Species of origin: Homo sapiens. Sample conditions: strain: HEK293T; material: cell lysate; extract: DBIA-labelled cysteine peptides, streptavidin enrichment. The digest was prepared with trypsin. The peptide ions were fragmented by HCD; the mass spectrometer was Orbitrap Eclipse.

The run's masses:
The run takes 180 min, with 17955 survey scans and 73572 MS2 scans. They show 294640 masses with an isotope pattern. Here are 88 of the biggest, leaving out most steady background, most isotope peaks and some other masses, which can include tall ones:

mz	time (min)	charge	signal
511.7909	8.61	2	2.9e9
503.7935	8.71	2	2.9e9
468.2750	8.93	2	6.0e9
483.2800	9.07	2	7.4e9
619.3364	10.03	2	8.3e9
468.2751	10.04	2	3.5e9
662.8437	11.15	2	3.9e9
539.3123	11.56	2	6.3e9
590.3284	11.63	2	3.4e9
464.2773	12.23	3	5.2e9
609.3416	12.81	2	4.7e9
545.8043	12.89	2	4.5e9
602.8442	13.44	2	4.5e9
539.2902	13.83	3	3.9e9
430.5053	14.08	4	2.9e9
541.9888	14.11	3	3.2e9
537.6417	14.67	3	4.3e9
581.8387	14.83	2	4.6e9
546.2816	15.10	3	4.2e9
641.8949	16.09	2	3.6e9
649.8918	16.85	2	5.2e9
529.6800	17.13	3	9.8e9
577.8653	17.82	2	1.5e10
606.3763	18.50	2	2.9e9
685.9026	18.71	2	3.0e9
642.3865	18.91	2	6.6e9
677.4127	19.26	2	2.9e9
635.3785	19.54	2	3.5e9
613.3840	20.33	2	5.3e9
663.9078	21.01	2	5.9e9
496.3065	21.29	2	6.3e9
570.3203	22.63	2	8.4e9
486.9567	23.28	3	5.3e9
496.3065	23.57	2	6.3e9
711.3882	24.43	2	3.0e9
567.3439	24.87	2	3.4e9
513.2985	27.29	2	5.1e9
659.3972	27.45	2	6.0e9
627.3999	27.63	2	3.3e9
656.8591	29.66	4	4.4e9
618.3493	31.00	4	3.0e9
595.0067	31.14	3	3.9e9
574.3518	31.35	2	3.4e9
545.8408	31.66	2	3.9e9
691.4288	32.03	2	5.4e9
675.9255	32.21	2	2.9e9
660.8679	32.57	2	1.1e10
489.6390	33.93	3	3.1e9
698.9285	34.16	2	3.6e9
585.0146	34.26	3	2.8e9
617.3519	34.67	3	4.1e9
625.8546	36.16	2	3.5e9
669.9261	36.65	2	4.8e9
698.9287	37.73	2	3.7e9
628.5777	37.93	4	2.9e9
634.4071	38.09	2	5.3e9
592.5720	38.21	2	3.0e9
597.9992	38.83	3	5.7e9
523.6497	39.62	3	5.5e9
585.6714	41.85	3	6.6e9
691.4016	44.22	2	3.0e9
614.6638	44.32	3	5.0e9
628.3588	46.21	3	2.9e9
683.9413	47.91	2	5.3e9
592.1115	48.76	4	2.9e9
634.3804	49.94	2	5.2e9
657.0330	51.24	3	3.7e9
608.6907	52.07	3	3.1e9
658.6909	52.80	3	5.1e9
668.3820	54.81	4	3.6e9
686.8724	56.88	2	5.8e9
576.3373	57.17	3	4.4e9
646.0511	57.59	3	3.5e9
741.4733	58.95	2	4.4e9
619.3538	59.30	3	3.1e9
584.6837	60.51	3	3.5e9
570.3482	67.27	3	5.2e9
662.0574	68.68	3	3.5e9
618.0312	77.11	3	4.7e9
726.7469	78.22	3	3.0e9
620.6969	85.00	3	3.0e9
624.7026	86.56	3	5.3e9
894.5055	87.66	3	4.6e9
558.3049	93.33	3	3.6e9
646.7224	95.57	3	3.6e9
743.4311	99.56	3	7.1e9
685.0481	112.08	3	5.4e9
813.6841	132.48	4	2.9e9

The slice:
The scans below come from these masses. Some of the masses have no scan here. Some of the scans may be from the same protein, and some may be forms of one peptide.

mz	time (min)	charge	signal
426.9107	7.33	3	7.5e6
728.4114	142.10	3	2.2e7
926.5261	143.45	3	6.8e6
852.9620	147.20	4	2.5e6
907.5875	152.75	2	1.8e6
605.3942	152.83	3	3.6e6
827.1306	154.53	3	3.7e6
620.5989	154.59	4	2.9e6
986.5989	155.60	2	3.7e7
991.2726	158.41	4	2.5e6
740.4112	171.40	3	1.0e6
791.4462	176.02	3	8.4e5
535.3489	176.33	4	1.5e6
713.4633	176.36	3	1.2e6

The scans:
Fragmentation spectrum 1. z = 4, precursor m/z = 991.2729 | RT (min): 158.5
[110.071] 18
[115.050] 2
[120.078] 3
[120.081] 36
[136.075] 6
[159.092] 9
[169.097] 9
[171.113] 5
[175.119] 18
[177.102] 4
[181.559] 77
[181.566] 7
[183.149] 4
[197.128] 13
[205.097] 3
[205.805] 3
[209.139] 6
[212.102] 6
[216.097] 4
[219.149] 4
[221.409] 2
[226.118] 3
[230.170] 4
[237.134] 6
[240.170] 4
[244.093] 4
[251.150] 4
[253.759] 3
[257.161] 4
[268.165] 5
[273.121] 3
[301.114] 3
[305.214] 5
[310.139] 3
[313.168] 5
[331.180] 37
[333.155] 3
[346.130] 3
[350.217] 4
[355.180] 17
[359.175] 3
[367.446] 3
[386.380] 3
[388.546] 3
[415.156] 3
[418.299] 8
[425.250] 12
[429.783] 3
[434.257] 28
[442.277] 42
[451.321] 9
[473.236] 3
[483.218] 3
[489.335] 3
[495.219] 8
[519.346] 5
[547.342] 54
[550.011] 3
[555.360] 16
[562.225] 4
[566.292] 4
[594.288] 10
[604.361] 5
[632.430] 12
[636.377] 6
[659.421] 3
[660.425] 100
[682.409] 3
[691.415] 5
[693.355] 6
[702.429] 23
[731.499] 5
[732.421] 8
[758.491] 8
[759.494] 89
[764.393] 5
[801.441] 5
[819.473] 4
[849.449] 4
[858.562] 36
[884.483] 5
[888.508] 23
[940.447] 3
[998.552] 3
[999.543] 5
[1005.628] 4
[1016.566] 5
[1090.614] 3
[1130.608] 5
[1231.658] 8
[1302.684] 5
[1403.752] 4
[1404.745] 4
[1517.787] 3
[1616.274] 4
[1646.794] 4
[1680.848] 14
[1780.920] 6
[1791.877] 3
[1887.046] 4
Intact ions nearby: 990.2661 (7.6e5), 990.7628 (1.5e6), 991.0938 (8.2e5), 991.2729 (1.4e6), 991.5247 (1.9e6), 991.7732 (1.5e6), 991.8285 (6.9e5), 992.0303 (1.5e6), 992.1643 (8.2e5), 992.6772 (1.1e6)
Interpretation: (+304.21)-ELIVVFGGGNEGIVDELHVYNTATNQWFIPAVR
Match confidence: 0.99
Protein: Host cell factor 1 (HCFC1, P51610)
Peak identities: 660.425 b3; 759.494 b4; 547.342 b2; 442.277 y4; 858.562 b5; 120.081 imm. F; 434.257 b1; 702.429 y6; 888.508 y7; 175.119 y1; 110.071 imm. H; 555.360 y5; 1680.848 y14; 425.250 y4-NH3; 632.430 a3; 169.097 internal PA; 159.092 imm. W; 495.219 internal DELH; 1231.658 y10; 237.134 internal HV; 209.139 internal HV-CO; 136.075 imm. Y; 731.499 a4; 305.214 intact tag; 268.165 internal PAV; 1302.684 y11; 519.346 a2; 999.543 y8-NH3; 1016.566 y8; 1130.608 y9; 171.113 internal GI; 244.093 internal NE; 1404.745 y12 isotope; 257.161 y2-NH3; 1005.628 b6; 177.102 internal FG-CO; 251.150 internal LH; 350.217 internal LHV; 1403.752 y12; 216.097 internal NT; 1517.787 y13; 205.097 internal FG; 301.114 internal GNE; 115.050 internal GG

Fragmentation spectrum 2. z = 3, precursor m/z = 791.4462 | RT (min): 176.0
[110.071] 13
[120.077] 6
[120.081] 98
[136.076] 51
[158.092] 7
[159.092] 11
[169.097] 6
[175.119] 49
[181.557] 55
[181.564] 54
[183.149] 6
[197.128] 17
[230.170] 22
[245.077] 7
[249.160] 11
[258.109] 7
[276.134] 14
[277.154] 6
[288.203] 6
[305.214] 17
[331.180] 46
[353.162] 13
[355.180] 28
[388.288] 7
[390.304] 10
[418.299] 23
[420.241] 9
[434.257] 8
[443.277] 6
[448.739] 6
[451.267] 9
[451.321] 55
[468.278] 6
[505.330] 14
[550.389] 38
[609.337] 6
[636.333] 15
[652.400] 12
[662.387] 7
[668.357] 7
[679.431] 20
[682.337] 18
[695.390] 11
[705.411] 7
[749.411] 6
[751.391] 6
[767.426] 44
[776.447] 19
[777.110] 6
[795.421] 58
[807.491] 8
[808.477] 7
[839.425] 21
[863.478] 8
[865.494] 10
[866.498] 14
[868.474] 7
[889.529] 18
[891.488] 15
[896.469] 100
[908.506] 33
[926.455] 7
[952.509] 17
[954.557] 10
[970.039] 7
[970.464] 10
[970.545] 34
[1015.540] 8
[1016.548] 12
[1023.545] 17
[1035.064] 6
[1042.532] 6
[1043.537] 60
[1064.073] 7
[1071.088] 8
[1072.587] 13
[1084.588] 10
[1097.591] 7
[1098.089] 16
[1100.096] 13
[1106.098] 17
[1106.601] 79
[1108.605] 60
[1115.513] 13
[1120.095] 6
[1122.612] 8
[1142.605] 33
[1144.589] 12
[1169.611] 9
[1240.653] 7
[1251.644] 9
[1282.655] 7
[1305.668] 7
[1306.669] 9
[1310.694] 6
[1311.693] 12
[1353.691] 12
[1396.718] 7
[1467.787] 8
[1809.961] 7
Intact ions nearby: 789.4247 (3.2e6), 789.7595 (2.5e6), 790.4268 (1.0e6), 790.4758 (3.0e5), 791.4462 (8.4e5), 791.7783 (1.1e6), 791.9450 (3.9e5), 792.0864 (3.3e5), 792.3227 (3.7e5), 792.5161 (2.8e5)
Interpretation: (+304.21)-ISFDEFVYIFQEVK(+304.21)
Match confidence: 0.90
Protein: Plastin-3 (PLS3, P13797)
Peak identities: 896.469 b5; 120.081 imm. F; 1043.537 b6; 451.321 y1; 136.076 imm. Y; 767.426 b4; 550.389 y2; 1142.605 b7; 418.299 b1; 679.431 y3; 305.214 intact tag; 505.330 b2; 652.400 b3; 390.304 a1; 954.557 y5; 1306.669 b8 isotope; 807.491 y4; 1015.540 a6; 868.474 a5; 1305.668 b8; 749.411 b4-H2O

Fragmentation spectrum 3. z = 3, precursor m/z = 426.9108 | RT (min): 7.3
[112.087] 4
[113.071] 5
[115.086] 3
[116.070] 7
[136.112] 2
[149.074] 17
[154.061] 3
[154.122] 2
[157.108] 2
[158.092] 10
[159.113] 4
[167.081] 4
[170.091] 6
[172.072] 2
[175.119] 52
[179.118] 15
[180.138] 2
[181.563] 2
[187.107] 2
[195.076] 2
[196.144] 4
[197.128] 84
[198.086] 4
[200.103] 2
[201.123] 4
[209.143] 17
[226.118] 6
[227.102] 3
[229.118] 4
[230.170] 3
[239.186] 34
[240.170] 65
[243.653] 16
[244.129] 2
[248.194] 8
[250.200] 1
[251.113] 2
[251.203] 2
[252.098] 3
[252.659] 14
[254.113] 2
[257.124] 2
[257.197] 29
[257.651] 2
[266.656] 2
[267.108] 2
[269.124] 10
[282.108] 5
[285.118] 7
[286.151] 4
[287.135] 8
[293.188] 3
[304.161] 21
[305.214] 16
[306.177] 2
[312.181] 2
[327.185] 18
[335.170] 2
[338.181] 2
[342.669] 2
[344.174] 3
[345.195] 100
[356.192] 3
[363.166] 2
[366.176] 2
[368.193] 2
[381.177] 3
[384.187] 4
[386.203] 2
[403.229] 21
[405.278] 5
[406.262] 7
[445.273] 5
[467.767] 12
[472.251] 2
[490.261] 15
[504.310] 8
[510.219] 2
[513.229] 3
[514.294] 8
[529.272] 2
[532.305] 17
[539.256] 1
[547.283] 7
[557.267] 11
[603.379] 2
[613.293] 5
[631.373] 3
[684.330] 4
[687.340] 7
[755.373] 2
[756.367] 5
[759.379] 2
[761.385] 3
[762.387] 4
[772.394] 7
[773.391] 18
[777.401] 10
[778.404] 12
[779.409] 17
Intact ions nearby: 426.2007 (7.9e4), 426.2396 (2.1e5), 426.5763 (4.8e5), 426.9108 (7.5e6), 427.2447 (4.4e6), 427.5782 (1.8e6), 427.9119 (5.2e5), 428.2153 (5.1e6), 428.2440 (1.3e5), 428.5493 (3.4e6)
Interpretation: (+304.21)-AQC(+57.02)PIVER isolated at M+2
Match confidence: 0.90
Protein: Small ribosomal subunit protein uS7 (RPS5, P46782)
Peak identities: 175.119 y1; 304.161 y2; 403.229 y3; 773.391 y6; 305.214 intact tag; 158.092 y1-NH3; 504.310 b2; 287.135 y2-NH3; 756.367 y6-NH3; 762.387 b4 isotope; 286.151 y2-H2O; 112.087 imm. R-NH3; 761.385 b4; 386.203 y3-NH3; 157.108 y1-H2O

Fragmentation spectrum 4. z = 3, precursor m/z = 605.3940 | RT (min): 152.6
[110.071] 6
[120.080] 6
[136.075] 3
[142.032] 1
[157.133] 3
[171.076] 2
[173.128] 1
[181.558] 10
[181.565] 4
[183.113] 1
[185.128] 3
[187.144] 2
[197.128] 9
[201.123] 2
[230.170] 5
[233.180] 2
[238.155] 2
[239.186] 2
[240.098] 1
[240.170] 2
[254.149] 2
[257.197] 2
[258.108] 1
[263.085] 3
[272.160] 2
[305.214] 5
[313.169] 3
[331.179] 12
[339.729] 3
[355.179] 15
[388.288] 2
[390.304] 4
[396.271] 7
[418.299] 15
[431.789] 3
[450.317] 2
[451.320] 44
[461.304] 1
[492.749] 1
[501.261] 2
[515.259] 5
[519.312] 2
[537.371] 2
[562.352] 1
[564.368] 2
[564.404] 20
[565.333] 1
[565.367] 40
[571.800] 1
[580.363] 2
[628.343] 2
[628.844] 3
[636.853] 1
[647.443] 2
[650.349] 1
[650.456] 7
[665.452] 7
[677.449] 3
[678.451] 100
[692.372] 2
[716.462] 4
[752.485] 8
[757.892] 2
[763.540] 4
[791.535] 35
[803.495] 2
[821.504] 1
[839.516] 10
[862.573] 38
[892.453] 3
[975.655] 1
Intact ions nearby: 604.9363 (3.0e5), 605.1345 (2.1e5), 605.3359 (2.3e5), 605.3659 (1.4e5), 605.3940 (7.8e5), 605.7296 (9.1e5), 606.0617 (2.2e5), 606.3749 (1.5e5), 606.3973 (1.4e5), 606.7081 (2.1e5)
Interpretation: (+304.21)-LFLIAISSTLK(+304.21)
Match confidence: 0.99
Protein: Mediator of RNA polymerase II transcription subunit 16 (MED16, Q9Y2X0)
Peak identities: 678.451 b3; 451.320 y1; 565.367 b2; 862.573 b5; 791.535 b4; 564.404 y2; 418.299 b1; 839.516 y5; 752.485 y4; 650.456 a3; 665.452 y3; 120.080 imm. F; 305.214 intact tag; 390.304 a1; 763.540 a4; 185.128 internal IA; 157.133 internal IA-CO; 537.371 a2; 201.123 internal IS; 254.149 internal AIS-H2O; 647.443 y3-H2O; 272.160 internal AIS; 821.504 y5-H2O; 975.655 b6; 183.113 internal IS-H2O; 173.128 internal IS-CO

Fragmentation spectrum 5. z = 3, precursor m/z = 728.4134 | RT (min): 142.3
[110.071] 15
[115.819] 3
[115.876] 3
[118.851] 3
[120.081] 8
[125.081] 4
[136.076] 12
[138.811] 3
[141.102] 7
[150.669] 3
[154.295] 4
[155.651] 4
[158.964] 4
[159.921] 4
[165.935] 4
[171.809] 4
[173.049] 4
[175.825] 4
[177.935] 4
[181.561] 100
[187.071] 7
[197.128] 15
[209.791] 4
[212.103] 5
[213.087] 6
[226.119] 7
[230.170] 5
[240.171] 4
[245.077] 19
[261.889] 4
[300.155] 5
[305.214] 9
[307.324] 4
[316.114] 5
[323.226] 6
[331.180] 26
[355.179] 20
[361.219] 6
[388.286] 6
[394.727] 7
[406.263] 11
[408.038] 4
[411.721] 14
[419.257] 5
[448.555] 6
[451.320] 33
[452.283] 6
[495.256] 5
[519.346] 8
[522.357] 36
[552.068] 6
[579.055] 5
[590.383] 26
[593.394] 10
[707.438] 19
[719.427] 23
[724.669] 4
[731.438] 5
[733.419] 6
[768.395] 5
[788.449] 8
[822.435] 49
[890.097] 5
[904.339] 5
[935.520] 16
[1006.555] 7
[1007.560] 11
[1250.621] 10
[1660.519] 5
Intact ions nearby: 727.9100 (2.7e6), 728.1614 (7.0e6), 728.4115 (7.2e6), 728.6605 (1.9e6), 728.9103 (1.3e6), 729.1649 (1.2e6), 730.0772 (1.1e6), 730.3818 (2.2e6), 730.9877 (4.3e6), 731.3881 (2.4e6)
Interpretation: (+304.21)-TIAECLADELINAAK(+304.21)
Match confidence: 0.99
Protein: Small ribosomal subunit protein uS7 (RPS5, P46782)
Peak identities: 822.435 b5; 522.357 y2; 451.320 y1; 590.383 b3; 719.427 b4; 707.438 y4; 935.520 b6; 406.263 b1; 593.394 y3; 1250.621 b9; 305.214 intact tag; 519.346 b2; 1006.555 b7; 316.114 internal ADE; 300.155 internal LAD

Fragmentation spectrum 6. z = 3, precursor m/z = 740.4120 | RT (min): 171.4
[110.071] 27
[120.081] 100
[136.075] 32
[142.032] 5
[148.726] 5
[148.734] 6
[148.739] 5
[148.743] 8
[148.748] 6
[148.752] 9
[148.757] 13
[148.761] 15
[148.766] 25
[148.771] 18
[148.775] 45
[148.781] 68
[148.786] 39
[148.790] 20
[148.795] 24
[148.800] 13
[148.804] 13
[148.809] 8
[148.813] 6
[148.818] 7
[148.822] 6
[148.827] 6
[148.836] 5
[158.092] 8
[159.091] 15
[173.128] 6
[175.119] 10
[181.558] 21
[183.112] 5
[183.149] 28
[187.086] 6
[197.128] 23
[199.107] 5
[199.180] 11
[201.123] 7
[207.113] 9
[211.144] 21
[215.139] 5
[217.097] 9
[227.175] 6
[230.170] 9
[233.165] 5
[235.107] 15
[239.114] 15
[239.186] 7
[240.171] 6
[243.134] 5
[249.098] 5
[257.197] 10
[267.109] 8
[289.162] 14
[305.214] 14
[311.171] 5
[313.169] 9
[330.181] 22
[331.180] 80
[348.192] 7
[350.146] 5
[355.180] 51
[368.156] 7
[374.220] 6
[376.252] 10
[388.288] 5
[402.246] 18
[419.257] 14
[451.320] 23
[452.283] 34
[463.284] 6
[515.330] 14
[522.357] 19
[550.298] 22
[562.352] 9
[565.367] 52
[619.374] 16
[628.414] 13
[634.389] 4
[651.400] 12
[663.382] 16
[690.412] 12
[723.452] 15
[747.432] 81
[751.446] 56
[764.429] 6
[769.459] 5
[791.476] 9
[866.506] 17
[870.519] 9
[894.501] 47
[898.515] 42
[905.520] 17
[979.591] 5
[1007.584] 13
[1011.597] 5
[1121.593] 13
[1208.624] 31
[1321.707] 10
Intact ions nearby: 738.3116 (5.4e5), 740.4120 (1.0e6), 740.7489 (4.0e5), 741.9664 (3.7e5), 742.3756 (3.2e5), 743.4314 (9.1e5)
Interpretation: (+304.21)-FLWFISSENYLIIGGR
Match confidence: 0.99
Protein: Ribosome quality control complex subunit NEMF (NEMF, O60524)
Peak identities: 120.081 imm. F; 751.446 b3; 565.367 b2; 898.515 b4; 452.283 b1; 136.075 imm. Y; 1208.624 y11; 330.181 internal FIS-H2O; 402.246 y4; 905.520 y8; 159.091 imm. W; 723.452 a3; 515.330 y5; 289.162 y3; 305.214 intact tag; 1121.593 y10; 628.414 y6; 1321.707 y12; 175.119 y1; 870.519 a4; 791.476 y7; 158.092 y1-NH3; 348.192 internal FIS; 1011.597 b5

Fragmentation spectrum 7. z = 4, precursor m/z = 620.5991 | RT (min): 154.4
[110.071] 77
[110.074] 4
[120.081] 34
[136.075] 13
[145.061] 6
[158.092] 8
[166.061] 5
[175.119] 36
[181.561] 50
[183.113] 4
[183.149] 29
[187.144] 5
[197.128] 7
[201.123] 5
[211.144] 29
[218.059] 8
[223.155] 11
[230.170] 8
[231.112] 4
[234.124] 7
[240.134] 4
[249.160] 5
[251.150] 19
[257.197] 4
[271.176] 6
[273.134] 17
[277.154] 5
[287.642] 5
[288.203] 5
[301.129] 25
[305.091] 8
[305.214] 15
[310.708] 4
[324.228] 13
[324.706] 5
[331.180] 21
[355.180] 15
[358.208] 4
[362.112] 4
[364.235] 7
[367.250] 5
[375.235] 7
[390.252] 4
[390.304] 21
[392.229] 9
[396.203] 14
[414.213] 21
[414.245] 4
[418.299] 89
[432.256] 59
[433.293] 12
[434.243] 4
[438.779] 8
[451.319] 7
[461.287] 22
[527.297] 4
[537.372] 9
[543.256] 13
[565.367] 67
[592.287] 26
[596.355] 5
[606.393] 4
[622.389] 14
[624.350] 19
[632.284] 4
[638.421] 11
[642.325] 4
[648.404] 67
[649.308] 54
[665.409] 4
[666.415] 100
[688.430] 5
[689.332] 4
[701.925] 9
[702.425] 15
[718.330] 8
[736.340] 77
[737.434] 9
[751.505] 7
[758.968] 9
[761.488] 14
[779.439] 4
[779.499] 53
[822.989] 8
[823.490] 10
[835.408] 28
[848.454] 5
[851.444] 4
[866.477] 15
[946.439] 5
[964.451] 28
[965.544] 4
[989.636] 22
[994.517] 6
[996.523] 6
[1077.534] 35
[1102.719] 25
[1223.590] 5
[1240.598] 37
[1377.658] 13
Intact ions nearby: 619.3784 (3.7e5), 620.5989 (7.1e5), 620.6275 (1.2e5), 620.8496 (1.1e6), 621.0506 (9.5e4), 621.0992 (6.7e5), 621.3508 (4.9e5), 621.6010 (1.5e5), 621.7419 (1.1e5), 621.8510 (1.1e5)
Interpretation: (+304.21)-LFTLPLLHYLEVSGC(+57.02)GSLR
Match confidence: 0.99
Protein: Leucine-rich repeat-containing protein 47 (LRRC47, Q8N1G4)
Peak identities: 666.415 b3; 418.299 b1; 736.340 y7; 110.071 imm. H; 565.367 b2; 648.404 b3-H2O; 432.256 y4; 649.308 y6; 779.499 b4; 1240.598 y11; 175.119 y1; 1077.534 y10; 120.081 imm. F; 211.144 internal LP; 183.149 internal LP-CO; 964.451 y9; 835.408 y8; 592.287 y5; 1102.719 b7; 301.129 internal HY; 989.636 b6; 461.287 internal PLLH; 414.213 internal LHY; 390.304 a1; 624.350 internal PLLHY; 251.150 internal LH; 273.134 internal HY-CO; 305.214 intact tag; 702.425 b9 2+ isotope; 761.488 b4-H2O; 324.228 internal LPL; 136.075 imm. Y; 543.256 internal HYLE; 1377.658 y12; 638.421 a3; 223.155 internal LH-CO; 823.490 b11 2+ isotope; 701.925 b9 2+; 537.372 a2; 737.434 internal PLLHYL; 822.989 b11 2+; 218.059 internal GC(+57.02); 158.092 y1-NH3; 305.091 internal SGC(+57.02); 718.330 y7-H2O; 364.235 internal LLH; 751.505 a4; 375.235 y3; 271.176 y2-NH3; 145.061 internal SG; 288.203 y2; 287.642 y5-H2O 2+; 277.154 internal YL; 249.160 internal YL-CO; 201.123 internal SL; 946.439 y9-H2O; 527.297 internal LLHY; 362.112 internal SGC(+57.02)G; 414.245 y4-H2O; 632.284 y6-NH3; 689.332 y12 2+; 358.208 y3-NH3; 183.113 internal SL-H2O

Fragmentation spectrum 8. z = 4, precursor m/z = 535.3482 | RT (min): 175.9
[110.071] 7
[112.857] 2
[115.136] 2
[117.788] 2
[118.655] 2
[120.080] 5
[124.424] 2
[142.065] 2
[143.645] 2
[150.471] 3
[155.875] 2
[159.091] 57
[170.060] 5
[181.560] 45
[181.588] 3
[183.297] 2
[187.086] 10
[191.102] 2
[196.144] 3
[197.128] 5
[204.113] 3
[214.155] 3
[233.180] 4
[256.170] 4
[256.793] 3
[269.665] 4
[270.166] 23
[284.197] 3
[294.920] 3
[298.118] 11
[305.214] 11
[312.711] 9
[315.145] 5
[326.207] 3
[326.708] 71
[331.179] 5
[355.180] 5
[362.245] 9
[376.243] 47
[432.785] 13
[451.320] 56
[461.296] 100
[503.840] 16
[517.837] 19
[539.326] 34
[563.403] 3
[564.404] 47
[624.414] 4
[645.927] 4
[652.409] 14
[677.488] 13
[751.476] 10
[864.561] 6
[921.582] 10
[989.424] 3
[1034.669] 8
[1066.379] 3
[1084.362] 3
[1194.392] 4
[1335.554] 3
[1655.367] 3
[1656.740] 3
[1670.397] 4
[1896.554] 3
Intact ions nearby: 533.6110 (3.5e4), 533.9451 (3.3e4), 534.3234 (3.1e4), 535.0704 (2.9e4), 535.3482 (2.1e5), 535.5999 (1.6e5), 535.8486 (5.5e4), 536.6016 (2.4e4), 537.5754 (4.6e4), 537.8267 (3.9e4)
Interpretation: (+304.21)-PHLVLGLLWQIIK(+304.21)
Match confidence: 0.99
Protein: Plastin-3 (PLS3, P13797) (or a close relative)
Peak identities: 461.296 b6 2+; 326.708 b3 2+; 159.091 imm. W; 451.320 y1; 376.243 b4 2+; 564.404 y2; 539.326 b2; 270.166 b2 2+; 517.837 b7 2+; 652.409 b3; 677.488 y3; 432.785 b5 2+; 305.214 intact tag; 921.582 b6; 751.476 b4; 1034.669 b7; 110.071 imm. H; 864.561 b5; 315.145 internal WQ; 624.414 a3; 284.197 internal LGL

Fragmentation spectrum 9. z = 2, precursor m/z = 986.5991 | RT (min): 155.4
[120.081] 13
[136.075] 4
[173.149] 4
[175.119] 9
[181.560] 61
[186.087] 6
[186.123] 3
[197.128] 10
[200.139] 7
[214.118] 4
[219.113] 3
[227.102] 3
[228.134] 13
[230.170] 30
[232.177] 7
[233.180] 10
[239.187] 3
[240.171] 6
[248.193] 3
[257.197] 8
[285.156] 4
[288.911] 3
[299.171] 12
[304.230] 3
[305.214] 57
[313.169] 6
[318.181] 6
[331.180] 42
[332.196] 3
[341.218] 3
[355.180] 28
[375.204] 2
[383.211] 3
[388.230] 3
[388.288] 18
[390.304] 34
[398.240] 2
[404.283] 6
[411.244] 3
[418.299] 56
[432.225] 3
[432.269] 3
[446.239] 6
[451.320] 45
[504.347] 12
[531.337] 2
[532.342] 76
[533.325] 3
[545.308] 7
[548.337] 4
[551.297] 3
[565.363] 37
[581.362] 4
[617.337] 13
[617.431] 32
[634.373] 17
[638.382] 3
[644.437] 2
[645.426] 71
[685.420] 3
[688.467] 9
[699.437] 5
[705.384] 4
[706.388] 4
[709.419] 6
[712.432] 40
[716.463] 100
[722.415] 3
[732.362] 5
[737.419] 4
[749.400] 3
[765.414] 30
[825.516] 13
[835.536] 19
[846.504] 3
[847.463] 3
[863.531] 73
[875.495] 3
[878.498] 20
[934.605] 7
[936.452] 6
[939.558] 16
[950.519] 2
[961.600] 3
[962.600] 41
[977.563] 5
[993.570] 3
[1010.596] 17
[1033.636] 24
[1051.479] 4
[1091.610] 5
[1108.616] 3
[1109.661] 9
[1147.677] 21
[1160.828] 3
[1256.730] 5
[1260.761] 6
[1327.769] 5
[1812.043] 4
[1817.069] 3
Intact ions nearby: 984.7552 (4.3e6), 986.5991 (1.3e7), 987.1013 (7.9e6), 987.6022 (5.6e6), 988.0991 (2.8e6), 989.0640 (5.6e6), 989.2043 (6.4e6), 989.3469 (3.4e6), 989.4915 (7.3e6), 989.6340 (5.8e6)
Interpretation: (+304.21)-LNLAFVANLFNK(+304.21)
Match confidence: 0.99
Protein: Plastin-3 (PLS3, P13797)
Peak identities: 716.463 b4; 532.342 b2; 863.531 b5; 645.426 b3; 305.214 intact tag; 418.299 b1; 451.320 y1; 962.600 b6; 712.432 y3; 565.363 y2; 390.304 a1; 617.431 a3; 1033.636 b7; 1147.677 b8; 835.536 a5; 1010.596 y6; 939.558 y5; 825.516 y4; 120.081 imm. F; 228.134 internal NL; 299.171 internal NLA; 504.347 a2; 688.467 a4; 1109.661 y7; 934.605 a6; 200.139 internal NL-CO; 1260.761 b9; 186.087 internal AN; 318.181 internal AFV; 446.239 internal NLAF; 1256.730 y8; 699.437 b4-NH3; 1327.769 y9; 285.156 internal VAN; 548.337 y2-NH3; 993.570 y6-NH3; 332.196 internal LAF; 846.504 b5-NH3; 432.225 internal FVAN; 219.113 internal AF; 375.204 internal NLF; 398.240 internal VANL

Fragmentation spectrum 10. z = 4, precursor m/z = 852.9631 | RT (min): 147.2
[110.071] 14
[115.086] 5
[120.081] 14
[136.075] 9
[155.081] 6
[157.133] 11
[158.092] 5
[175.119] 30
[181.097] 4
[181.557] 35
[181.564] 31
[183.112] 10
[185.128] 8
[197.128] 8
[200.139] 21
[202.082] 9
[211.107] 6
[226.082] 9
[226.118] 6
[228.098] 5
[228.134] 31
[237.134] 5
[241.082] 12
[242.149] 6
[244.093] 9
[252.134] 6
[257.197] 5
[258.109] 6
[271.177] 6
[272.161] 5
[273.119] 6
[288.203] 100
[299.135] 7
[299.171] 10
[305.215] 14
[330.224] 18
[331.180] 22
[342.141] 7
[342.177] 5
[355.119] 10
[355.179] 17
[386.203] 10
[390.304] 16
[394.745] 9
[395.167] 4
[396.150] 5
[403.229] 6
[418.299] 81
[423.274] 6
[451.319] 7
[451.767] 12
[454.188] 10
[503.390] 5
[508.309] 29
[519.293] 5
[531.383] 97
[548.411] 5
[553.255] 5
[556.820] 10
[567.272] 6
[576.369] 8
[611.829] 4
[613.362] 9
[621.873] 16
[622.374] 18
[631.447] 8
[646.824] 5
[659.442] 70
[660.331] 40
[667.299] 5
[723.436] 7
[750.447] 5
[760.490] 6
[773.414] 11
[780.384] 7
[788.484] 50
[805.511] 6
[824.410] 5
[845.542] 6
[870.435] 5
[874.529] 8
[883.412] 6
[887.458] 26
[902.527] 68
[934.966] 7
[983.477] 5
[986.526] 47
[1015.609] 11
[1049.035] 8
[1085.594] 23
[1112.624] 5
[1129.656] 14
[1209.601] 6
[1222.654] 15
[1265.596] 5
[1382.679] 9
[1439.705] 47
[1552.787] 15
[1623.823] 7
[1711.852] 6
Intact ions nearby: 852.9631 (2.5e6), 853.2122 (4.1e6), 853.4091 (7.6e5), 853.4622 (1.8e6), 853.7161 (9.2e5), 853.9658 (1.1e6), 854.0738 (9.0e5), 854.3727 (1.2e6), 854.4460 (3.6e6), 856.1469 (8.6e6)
Interpretation: (+304.21)-IIQENLNLALNSASAIGC(+57.02)HVVNIGAEDLR
Match confidence: 0.99
Protein: Plastin-3 (PLS3, P13797)
Peak identities: 288.203 y2; 531.383 b2; 418.299 b1; 659.442 b3; 902.527 b5; 788.484 b4; 986.526 y9; 1439.705 y13; 660.331 y6; 228.134 internal NL; 175.119 y1; 887.458 y8; 1085.594 y10; 200.139 internal NL-CO; 390.304 a1; 1222.654 y11; 1552.787 y14; 110.071 imm. H; 305.215 intact tag; 1129.656 b7; 773.414 y7; 1015.609 b6; 157.133 internal LA-CO; 454.188 internal GC(+57.02)HV; 299.171 internal NLA; 355.119 internal GC(+57.02)H; 386.203 y3-NH3; 226.082 internal EN-H2O; 1382.679 y12; 202.082 internal NS; 244.093 internal EN; 874.529 a5; 185.128 internal LA; 631.447 a3; 1623.823 y15; 934.966 y18 2+; 242.149 internal IQ; 273.119 internal NSA; 760.490 a4; 271.177 y2-NH3; 258.109 internal QE; 403.229 y3; 158.092 y1-NH3; 237.134 internal HV; 272.161 internal SAI; 983.477 y19-NH3 2+; 342.177 internal NLN; 1112.624 b7-NH3; 870.435 y8-NH3; 503.390 a2; 611.829 y11 2+

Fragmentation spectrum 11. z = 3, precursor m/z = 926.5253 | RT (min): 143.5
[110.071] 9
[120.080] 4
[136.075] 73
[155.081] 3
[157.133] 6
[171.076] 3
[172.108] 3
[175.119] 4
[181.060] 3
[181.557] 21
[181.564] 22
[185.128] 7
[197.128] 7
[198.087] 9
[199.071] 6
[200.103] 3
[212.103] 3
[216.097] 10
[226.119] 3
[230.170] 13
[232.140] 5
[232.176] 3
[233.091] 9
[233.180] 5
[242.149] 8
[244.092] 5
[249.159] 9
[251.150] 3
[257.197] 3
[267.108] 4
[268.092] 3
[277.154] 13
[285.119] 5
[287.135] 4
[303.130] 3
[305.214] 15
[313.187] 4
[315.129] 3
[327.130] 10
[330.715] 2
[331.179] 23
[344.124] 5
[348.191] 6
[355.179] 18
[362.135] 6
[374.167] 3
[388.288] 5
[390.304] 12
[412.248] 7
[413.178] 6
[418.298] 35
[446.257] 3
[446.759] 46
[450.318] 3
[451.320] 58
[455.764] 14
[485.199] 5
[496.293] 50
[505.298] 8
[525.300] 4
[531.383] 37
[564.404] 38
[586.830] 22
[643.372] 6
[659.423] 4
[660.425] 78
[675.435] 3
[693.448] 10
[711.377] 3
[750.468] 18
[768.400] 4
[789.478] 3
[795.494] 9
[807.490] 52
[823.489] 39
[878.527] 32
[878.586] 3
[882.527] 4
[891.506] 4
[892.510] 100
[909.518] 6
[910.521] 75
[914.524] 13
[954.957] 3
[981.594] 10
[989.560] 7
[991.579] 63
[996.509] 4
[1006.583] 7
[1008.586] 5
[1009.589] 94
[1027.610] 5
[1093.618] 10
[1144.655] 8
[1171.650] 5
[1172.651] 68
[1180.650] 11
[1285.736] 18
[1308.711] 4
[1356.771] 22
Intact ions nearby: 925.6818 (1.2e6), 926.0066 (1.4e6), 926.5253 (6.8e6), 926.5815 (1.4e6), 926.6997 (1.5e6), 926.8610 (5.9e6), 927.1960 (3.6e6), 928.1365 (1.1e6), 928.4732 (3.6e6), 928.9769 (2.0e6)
Interpretation: (+304.21)-IIEYSVYLAIQSSQAGGELK(+304.21)
Match confidence: 0.99
Protein: Host cell factor 1 (HCFC1, P51610)
Peak identities: 892.510 b5-H2O; 1009.589 b6; 660.425 b3; 910.521 b5; 136.075 imm. Y; 1172.651 b7; 991.579 b6-H2O; 451.320 y1; 807.490 y5; 823.489 b4; 564.404 y2; 531.383 b2; 418.298 b1; 878.527 y6; 1356.771 b9; 750.468 y4; 1285.736 b8; 305.214 intact tag; 277.154 internal YL; 390.304 a1; 1180.650 y9; 216.097 internal QS; 981.594 a6; 1093.618 y8; 693.448 y3; 249.159 internal YL-CO; 198.087 internal QS-H2O; 795.494 a4; 242.149 internal IQ; 1144.655 a7; 1006.583 y7; 185.128 internal LA; 989.560 y7-NH3; 157.133 internal LA-CO; 348.191 internal YLA; 285.119 internal QSS-H2O; 244.092 internal GGE; 313.187 internal AIQ; 882.527 a5; 287.135 internal SQA; 1308.711 y10; 675.435 y3-H2O; 315.129 internal AGGE; 374.167 internal SSQA; 303.130 internal QSS; 172.108 internal QA-CO; 789.478 y5-H2O; 200.103 internal QA

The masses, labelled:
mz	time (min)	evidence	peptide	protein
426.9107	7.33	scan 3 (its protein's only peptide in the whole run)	(+304.21)-AQC(+57.02)PIVER isolated at M+2	RPS5 (rests on one peptide)
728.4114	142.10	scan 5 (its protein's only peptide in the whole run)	(+304.21)-TIAECLADELINAAK(+304.21)	RPS5 (rests on one peptide)
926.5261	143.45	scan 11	(+304.21)-IIEYSVYLAIQSSQAGGELK(+304.21)	HCFC1
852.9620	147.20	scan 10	(+304.21)-IIQENLNLALNSASAIGC(+57.02)HVVNIGAEDLR	PLS3
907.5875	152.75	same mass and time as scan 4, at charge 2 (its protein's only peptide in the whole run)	(+304.21)-LFLIAISSTLK(+304.21)	MED16 (rests on one peptide)
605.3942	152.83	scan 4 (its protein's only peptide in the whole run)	(+304.21)-LFLIAISSTLK(+304.21)	MED16 (rests on one peptide)
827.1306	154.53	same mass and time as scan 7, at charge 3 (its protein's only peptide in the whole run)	(+304.21)-LFTLPLLHYLEVSGC(+57.02)GSLR	LRRC47 (rests on one peptide)
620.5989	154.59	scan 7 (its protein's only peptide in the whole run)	(+304.21)-LFTLPLLHYLEVSGC(+57.02)GSLR	LRRC47 (rests on one peptide)
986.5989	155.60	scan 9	(+304.21)-LNLAFVANLFNK(+304.21)	PLS3
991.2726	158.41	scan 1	(+304.21)-ELIVVFGGGNEGIVDELHVYNTATNQWFIPAVR	HCFC1
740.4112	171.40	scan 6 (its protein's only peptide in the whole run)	(+304.21)-FLWFISSENYLIIGGR	NEMF (rests on one peptide)
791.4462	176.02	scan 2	(+304.21)-ISFDEFVYIFQEVK(+304.21)	PLS3
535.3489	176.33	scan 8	(+304.21)-PHLVLGLLWQIIK(+304.21)	PLS3 (or a close relative)
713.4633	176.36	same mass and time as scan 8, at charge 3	(+304.21)-PHLVLGLLWQIIK(+304.21)	PLS3 (or a close relative)

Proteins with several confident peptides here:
- Scans 1 and 11: 2 peptides of Host cell factor 1 (HCFC1, P51610). These scans cover residues 43-75 and 1920-1939 of its 2035 residues.
- Scans 2, 8, 9 and 10: 4 peptides of Plastin-3 (PLS3, P13797). These scans cover residues 72-85, 192-220, 224-236 and 365-376 of its 630 residues. 1 of the peptides could also come from a close relative.
- Scans 3 and 5: 2 peptides of Small ribosomal subunit protein uS7 (RPS5, P46782). These scans cover residues 64-71 and 168-182 of its 204 residues.